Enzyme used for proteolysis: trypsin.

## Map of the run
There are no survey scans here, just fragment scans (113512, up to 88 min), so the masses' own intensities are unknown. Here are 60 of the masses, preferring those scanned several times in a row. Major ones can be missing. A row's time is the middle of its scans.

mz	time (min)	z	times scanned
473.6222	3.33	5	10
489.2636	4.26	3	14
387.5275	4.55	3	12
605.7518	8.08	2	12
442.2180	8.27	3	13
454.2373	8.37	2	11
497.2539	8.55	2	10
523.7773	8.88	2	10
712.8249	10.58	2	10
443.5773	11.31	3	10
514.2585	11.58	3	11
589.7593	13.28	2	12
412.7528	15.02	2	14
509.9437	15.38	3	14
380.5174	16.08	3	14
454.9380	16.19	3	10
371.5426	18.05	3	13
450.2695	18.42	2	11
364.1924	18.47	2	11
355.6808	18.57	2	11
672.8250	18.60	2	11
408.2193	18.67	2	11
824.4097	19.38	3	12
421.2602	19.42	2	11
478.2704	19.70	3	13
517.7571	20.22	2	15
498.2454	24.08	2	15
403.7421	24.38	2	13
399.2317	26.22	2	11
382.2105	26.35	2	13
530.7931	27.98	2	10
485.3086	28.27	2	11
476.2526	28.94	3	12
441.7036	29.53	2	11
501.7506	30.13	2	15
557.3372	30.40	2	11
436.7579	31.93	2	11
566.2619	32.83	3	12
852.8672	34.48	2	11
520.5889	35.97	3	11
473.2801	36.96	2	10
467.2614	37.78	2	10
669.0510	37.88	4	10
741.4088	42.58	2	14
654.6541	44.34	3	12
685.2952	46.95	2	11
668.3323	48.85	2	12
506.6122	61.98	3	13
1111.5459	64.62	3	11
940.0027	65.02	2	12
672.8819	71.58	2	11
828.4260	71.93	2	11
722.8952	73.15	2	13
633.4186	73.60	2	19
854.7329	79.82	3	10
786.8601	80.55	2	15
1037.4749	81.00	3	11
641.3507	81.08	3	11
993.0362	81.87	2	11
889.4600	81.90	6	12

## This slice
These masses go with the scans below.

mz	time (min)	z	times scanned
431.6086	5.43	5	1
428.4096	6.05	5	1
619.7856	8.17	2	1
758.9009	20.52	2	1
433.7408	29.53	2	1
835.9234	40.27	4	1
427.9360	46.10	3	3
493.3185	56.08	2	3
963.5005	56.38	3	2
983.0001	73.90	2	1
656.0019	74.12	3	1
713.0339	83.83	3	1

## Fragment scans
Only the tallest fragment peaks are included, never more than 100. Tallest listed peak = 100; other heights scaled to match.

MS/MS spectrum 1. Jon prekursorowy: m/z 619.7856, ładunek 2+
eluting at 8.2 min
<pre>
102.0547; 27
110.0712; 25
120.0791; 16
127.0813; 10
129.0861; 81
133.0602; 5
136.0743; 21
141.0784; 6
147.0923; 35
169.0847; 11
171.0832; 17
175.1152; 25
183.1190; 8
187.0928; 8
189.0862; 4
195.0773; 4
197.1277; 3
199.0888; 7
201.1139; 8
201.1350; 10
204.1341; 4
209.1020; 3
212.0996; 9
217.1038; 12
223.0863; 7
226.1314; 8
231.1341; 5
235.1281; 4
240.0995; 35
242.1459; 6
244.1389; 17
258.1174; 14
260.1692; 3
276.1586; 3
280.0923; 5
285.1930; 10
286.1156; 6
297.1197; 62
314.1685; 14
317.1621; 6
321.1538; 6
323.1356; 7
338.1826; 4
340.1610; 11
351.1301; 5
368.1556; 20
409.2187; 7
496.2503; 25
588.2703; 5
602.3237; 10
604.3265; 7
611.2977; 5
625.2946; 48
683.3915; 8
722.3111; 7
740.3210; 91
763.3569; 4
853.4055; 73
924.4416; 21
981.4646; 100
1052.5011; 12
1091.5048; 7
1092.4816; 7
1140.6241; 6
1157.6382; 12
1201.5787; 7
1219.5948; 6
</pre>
Identified fragments:
338.1826	y_2
409.2187	y_3
496.2503	y_4
625.2946	y_5
740.3210	y_6
853.4055	y_7
924.4416	y_8
981.4646	y_9
321.1538	y_2-NH3
722.3111	y_6-H2O
1091.5048	y_10-H2O
240.0995	b_2-H2O
297.1197	b_3-H2O
368.1556	b_4-H2O
102.0547	a_1
136.0743	imm Y
Ranked matches:
1. EQGALDESAYR [0.99]

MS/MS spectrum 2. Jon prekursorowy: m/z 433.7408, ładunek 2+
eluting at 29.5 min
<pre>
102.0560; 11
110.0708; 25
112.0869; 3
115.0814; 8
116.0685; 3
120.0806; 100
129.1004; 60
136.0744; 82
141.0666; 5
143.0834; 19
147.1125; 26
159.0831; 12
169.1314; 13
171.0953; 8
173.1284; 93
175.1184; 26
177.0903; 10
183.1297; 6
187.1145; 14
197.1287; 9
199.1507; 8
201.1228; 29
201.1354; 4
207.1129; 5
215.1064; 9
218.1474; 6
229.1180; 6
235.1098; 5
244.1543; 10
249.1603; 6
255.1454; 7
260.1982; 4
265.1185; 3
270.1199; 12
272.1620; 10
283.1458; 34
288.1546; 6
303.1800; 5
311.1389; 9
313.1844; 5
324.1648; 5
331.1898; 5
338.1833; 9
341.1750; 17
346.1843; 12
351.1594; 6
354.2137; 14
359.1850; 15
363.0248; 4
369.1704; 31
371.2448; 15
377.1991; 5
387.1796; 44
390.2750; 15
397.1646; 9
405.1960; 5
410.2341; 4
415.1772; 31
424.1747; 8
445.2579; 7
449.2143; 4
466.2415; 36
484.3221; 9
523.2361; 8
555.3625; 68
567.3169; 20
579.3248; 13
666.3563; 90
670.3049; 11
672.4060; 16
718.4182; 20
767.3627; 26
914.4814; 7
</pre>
Identified fragments:
175.1184	y_1
466.2415	y_4
579.3248	y_5
666.3563	y_6
201.1228	b_2
288.1546	b_3
449.2143	y_4-NH3
173.1284	a_2
112.0869	imm R-NH3
120.0806	imm F
Ranked matches:
1. SLSIFSGR [0.40]
2. TVSLQYR [0.10]
3. SISLYQR [0.05]
More than one peptide fits the precursor and some of the fragments.

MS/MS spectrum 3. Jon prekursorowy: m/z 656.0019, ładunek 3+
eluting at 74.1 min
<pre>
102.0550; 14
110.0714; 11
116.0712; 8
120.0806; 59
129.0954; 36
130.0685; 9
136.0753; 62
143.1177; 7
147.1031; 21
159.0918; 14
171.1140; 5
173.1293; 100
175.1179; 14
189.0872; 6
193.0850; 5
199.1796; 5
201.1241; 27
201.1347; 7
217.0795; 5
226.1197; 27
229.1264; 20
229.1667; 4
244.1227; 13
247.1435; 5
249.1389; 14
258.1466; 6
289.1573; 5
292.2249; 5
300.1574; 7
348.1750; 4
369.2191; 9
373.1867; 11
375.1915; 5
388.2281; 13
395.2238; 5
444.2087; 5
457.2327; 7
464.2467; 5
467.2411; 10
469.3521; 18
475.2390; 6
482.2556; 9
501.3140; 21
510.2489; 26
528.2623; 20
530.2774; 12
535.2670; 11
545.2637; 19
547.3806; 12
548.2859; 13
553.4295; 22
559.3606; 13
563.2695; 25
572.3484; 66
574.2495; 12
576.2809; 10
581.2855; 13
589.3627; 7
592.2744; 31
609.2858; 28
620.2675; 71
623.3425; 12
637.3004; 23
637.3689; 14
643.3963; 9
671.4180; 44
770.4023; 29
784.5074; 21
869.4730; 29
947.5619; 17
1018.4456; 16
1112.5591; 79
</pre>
Identified fragments:
175.1179	y_1
289.1573	y_2
388.2281	y_3
501.3140	y_4
572.3484	y_5
671.4180	y_6
784.5074	y_7
947.5619	y_8
136.0753	imm Y
159.0918	imm W
Ranked matches:
1. WDGVNM(+15.99)DALYLVAIVNR isolated at M+1 [0.85]
2. W(+15.99)DGVNMDALYLVAIVNR isolated at M+1 [0.10]
The peaks do not settle the modification site.

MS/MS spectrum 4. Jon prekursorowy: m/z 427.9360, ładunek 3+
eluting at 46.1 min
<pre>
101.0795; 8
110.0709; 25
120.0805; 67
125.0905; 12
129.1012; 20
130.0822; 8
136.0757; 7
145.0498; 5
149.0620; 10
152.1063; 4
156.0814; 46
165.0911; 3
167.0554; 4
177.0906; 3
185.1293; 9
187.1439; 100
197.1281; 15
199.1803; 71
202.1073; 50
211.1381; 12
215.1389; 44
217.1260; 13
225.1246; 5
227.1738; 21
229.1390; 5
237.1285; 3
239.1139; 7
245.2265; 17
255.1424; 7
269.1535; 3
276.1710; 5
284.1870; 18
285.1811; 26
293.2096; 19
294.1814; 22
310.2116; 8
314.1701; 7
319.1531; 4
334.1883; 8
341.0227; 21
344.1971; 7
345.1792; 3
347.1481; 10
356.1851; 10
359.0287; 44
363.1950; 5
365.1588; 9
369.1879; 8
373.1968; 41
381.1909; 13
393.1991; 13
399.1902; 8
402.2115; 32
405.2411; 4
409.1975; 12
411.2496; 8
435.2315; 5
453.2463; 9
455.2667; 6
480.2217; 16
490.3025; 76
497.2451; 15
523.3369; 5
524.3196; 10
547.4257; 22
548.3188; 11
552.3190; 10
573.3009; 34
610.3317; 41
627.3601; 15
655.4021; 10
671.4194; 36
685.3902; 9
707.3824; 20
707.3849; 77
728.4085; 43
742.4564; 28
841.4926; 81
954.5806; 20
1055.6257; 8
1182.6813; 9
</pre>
Identified fragments:
294.1814	y_2
197.1281	y_3 2+
490.3025	y_4
627.3601	y_5
728.4085	y_6
841.4926	y_7
954.5806	y_8
1055.6257	y_9
227.1738	b_2
129.1012	y_1-H2O
276.1710	y_2-H2O
610.3317	y_5-NH3
310.2116	b_3-H2O
199.1803	a_2
334.1883	int HPV
344.1971	int PVF
435.2315	int THPV
110.0709	imm H
120.0805	imm F
Ranked matches:
1. LLTLLTHPVFK [0.99]

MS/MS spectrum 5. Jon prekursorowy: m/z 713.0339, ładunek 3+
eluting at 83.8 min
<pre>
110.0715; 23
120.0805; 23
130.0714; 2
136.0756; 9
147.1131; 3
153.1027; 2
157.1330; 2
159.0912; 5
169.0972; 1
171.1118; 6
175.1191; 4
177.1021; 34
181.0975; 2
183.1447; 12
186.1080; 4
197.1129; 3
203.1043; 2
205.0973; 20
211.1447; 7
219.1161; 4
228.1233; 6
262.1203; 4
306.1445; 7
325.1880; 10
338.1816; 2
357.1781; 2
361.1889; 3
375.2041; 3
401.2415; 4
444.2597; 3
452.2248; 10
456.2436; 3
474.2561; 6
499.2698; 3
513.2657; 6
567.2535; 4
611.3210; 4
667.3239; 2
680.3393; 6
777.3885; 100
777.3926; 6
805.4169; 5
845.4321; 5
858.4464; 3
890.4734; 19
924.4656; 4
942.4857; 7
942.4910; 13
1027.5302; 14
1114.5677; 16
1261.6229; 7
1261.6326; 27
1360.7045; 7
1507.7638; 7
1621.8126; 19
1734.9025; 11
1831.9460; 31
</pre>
Identified fragments:
175.1191	y_1
338.1816	y_2
452.2248	y_3
567.2535	y_4
680.3393	y_5
777.3885	y_6
890.4734	y_7
1027.5302	y_8
1114.5677	y_9
1261.6326	y_10
1507.7638	y_12
1621.8126	y_13
1734.9025	y_14
1831.9460	y_15
611.3210	y_15 3+
205.0973	b_2
306.1445	b_3
777.3926	b_7
1360.7045	b_12
858.4464	b_8-H2O
177.1021	a_2
211.1447	int PL
262.1203	int NF
325.1880	int PLN
361.1889	int NFV
375.2041	int LNF
110.0715	imm H
120.0805	imm F
136.0756	imm Y
Ranked matches:
1. GFTPLNFVFSHLPLDNYR [0.99]

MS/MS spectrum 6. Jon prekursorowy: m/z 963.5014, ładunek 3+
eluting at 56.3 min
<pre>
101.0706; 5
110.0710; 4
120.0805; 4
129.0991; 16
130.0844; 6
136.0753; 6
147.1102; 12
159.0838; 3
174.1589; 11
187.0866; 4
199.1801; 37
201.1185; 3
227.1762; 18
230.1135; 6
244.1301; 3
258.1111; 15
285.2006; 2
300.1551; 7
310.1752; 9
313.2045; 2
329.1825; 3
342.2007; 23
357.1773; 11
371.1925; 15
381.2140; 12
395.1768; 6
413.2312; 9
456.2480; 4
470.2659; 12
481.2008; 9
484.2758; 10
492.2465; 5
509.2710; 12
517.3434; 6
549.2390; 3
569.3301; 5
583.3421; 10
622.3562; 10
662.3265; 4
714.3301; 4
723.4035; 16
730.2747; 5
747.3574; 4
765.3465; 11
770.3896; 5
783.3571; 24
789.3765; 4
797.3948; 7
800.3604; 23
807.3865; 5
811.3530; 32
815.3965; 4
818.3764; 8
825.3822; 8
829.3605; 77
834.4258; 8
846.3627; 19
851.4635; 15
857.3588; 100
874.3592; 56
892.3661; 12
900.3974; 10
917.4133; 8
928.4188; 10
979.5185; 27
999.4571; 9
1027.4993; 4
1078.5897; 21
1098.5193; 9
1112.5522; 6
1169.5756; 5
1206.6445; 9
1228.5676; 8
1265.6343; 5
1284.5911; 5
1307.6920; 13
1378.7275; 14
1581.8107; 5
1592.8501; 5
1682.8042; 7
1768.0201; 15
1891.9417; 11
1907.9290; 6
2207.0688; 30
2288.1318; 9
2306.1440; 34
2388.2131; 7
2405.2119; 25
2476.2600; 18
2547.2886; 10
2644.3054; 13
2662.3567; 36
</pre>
Identified fragments:
147.1102	y_1
310.1752	y_2
381.2140	y_3
509.2710	y_4
622.3562	y_5
723.4035	y_6
851.4635	y_7
979.5185	y_8
1078.5897	y_9
1206.6445	y_10
1307.6920	y_11
1378.7275	y_12
1592.8501	y_14
2207.0688	y_19
2306.1440	y_20
2405.2119	y_21
2476.2600	y_22
2547.2886	y_23
227.1762	b_2
342.2007	b_3
484.2758	b_5
583.3421	b_6
1581.8107	b_15
130.0844	y_1-NH3
492.2465	y_4-NH3
834.4258	y_7-NH3
2288.1318	y_20-H2O
2388.2131	y_21-NH3
1265.6343	y_23-NH3 2+
2644.3054	y_24-H2O
747.3574	b_14-NH3 2+
1891.9417	b_18-H2O
199.1801	a_2
230.1135	int TQ
300.1551	int LDA
329.1825	int TQV
357.1773	int DAAV
371.1925	int LDAA
101.0706	imm Q
110.0710	imm H
136.0753	imm Y
Ranked matches:
1. LLDAAVVGQEHYDVATQVQQTLQAYK [0.99]

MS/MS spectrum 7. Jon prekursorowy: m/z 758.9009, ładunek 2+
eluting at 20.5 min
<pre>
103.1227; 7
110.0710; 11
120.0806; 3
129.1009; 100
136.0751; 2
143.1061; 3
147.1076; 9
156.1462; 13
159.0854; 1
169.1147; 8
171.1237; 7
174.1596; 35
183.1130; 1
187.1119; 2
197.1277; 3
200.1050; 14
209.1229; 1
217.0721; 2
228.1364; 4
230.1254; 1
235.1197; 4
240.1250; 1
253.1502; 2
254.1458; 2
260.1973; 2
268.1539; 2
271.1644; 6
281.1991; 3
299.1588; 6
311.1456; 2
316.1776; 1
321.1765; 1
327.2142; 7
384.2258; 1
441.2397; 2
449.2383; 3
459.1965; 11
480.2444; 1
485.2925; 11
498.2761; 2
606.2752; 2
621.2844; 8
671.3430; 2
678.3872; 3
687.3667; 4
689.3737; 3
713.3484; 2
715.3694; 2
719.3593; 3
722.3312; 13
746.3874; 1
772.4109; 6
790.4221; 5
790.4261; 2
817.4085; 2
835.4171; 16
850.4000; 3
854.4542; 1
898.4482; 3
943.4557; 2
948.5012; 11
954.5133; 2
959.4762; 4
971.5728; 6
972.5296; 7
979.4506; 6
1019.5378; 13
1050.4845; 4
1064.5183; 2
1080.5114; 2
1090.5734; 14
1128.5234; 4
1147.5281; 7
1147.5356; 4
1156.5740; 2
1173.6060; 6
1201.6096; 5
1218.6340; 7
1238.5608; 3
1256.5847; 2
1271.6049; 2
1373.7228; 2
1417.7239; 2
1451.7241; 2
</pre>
Identified fragments:
321.1765	y_3
449.2383	y_4
621.2844	y_6
722.3312	y_7
835.4171	y_8
948.5012	y_9
1019.5378	y_10
1090.5734	y_11
1218.6340	y_12
200.1050	b_3
129.1009	y_1-H2O
817.4085	y_8-H2O
1201.6096	y_12-NH3
384.2258	int QAAI
Ranked matches:
1. GAAVQAAILTGDQSSK [0.99]

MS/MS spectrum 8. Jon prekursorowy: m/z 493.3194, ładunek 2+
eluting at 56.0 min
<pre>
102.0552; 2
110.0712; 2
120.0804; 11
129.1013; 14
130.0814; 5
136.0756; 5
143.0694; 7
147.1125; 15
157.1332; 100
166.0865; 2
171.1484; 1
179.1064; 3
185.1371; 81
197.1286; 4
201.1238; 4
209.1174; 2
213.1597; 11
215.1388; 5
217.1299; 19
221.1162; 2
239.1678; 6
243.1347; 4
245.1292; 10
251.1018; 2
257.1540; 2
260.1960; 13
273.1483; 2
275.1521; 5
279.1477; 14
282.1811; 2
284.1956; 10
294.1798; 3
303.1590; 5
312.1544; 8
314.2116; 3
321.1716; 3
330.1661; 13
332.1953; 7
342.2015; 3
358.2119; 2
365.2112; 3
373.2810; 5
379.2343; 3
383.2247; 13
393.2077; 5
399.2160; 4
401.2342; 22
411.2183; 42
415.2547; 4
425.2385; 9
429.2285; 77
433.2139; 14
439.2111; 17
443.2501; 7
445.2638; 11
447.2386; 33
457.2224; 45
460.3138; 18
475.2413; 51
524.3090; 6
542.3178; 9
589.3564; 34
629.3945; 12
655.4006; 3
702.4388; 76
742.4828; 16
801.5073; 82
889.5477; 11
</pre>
Identified fragments:
147.1125	y_1
260.1960	y_2
373.2810	y_3
460.3138	y_4
589.3564	y_5
702.4388	y_6
801.5073	y_7
284.1956	b_3
129.1013	y_1-H2O
157.1332	a_2
312.1544	int LES-H2O
330.1661	int LES
342.2015	int VLE
443.2501	int LESL
102.0552	imm E
Ranked matches:
1. ALVLESLLK [0.99]

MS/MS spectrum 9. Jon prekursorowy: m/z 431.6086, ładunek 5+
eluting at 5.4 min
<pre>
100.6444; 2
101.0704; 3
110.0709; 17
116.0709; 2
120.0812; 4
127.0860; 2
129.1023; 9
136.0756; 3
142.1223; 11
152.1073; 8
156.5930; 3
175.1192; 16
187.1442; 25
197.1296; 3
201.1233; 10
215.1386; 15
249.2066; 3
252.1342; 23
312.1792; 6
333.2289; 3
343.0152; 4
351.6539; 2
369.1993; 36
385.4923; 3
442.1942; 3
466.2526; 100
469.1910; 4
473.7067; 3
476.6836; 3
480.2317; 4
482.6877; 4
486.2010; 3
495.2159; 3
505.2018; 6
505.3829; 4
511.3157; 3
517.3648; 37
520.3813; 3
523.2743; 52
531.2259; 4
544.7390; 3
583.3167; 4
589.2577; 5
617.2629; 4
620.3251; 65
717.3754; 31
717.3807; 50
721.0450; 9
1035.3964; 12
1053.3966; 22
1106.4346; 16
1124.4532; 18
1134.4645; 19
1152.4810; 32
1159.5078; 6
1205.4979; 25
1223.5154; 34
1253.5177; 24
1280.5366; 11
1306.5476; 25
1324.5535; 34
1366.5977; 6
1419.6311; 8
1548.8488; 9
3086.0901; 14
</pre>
Identified fragments:
175.1192	y_1
312.1792	y_2
156.5930	y_2 2+
369.1993	y_3
466.2526	y_4
523.2743	y_5
620.3251	y_6
717.3807	y_7
215.1386	b_2
1366.5977	b_12
197.1296	b_2-H2O
1419.6311	b_13-H2O
187.1442	a_2
201.1233	int TV
252.1342	int PPG
110.0709	imm H
Ranked matches:
1. LTVASHEEM(+15.99)HNTAPPGPGHR [0.90]

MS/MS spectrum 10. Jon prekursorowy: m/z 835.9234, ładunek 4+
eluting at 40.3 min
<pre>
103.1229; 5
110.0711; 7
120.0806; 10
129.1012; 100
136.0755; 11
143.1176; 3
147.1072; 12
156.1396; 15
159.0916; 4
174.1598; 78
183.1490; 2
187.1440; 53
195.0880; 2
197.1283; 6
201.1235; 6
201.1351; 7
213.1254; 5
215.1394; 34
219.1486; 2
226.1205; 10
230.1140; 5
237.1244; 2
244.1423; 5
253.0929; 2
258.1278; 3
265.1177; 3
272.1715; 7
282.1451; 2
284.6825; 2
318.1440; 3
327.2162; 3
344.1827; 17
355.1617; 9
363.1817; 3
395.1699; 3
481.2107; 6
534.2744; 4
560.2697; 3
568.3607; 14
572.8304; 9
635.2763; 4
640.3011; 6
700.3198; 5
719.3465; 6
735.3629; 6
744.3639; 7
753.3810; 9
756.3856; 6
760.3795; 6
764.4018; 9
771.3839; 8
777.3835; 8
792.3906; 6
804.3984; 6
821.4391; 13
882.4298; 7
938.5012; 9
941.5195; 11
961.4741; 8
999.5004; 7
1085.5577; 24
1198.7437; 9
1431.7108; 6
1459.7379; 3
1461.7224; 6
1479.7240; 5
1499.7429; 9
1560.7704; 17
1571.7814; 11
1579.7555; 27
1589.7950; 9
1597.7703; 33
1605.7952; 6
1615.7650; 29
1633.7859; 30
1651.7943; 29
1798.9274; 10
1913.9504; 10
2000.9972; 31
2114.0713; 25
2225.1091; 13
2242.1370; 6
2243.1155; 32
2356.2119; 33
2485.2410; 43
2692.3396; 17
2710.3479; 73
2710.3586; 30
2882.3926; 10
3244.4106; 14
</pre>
Identified fragments:
272.1715	y_2
568.3607	y_5
284.6825	y_5 2+
941.5195	y_9
1798.9274	y_17
1913.9504	y_18
2000.9972	y_19
2114.0713	y_20
2243.1155	y_21
2356.2119	y_22
2485.2410	y_23
2710.3479	y_25
2882.3926	y_27
961.4741	y_27 3+
215.1394	b_2
344.1827	b_3
2225.1091	y_21-H2O
2692.3396	y_25-H2O
197.1283	b_2-H2O
187.1440	a_2
230.1140	int TAG
355.1617	int PQE
Ranked matches:
1. TIEIGDPQELELSDLGEKEETAGSQTPAKPR isolated at M+2 [0.90]

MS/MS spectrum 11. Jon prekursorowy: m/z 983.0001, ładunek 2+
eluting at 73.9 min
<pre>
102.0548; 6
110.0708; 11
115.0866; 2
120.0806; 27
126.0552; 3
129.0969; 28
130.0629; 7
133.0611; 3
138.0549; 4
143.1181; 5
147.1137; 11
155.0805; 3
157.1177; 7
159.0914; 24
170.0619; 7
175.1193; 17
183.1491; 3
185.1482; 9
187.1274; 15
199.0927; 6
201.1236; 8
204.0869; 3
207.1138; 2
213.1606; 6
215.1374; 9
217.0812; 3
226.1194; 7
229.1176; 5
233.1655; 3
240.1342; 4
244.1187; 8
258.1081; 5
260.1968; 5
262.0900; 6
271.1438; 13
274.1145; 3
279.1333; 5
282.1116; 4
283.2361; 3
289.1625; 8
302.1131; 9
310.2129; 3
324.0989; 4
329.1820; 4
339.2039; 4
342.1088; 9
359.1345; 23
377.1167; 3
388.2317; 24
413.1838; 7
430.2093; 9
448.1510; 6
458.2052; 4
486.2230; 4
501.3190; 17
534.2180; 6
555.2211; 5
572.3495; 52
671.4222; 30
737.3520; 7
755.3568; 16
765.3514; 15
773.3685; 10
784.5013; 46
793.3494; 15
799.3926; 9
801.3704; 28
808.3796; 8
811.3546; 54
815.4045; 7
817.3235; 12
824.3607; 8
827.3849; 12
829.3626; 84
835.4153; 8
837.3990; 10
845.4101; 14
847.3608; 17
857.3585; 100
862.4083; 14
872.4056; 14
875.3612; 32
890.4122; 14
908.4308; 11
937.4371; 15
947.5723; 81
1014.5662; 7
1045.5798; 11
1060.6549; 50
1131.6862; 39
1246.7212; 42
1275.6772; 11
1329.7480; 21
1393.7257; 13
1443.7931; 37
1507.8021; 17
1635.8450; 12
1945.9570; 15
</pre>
Identified fragments:
175.1193	y_1
289.1625	y_2
388.2317	y_3
501.3190	y_4
572.3495	y_5
671.4222	y_6
784.5013	y_7
947.5723	y_8
1060.6549	y_9
1131.6862	y_10
1246.7212	y_11
1507.8021	y_13
302.1131	b_2
359.1345	b_3
458.2052	b_4
1329.7480	y_12-CH4SO
1443.7931	y_13-CH4SO
555.2211	b_5-NH3
274.1145	a_2
430.2093	a_4
377.1167	int NM(+15.99)D
448.1510	int NM(+15.99)DA
159.0914	imm W
Ranked matches:
1. WDGVNM(+15.99)DALYLVAIVNR [0.99]

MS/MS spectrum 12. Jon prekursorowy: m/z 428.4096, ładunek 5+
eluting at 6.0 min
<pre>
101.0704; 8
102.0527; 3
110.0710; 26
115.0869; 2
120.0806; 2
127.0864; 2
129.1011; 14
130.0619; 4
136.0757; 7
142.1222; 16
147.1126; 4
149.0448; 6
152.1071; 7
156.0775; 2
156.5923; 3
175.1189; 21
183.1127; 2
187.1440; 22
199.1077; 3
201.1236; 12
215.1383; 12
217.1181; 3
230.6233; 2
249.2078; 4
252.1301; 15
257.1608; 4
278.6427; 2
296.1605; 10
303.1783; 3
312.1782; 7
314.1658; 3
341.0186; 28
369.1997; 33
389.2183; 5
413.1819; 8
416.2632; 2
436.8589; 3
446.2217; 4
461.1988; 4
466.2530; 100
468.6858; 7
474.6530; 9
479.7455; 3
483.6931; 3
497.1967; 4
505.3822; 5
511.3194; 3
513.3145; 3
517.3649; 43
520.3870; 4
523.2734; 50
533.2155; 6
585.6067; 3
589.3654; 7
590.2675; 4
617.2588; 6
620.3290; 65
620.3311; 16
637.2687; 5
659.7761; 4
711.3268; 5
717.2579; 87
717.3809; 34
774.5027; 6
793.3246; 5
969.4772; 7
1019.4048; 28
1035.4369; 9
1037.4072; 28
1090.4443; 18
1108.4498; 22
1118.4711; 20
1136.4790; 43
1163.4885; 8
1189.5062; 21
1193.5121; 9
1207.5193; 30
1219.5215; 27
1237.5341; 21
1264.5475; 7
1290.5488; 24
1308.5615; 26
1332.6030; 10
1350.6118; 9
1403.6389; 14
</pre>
Compared with scan 9, the neutral mass is about 16.00 Da lighter. The peaks in common include that scan's y_1, y_2, y_2 2+, y_3, y_4, y_5, y_6 and y_7. Moved by the same mass: scan 9's b_12 to 1350.6118.
Identified fragments:
175.1189	y_1
312.1782	y_2
156.5923	y_2 2+
369.1997	y_3
466.2530	y_4
523.2734	y_5
620.3290	y_6
717.3809	y_7
215.1383	b_2
1350.6118	b_12
711.3268	b_13 2+
1332.6030	b_12-H2O
1403.6389	b_13-H2O
187.1440	a_2
110.0710	imm H
Ranked matches:
1. LTVASHEEMHNTAPPGPGHR [0.90]

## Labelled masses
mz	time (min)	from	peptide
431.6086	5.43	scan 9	LTVASHEEM(+15.99)HNTAPPGPGHR
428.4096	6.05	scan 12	LTVASHEEMHNTAPPGPGHR
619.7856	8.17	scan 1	EQGALDESAYR
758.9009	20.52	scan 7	GAAVQAAILTGDQSSK
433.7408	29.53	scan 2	SLSIFSGR (only a guess)
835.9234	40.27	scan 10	TIEIGDPQELELSDLGEKEETAGSQTPAKPR isolated at M+2
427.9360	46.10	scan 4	LLTLLTHPVFK
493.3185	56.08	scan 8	ALVLESLLK
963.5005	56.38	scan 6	LLDAAVVGQEHYDVATQVQQTLQAYK
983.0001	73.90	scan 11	WDGVNM(+15.99)DALYLVAIVNR
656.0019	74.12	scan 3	WDGVNM(+15.99)DALYLVAIVNR isolated at M+1 (site uncertain)
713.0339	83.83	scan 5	GFTPLNFVFSHLPLDNYR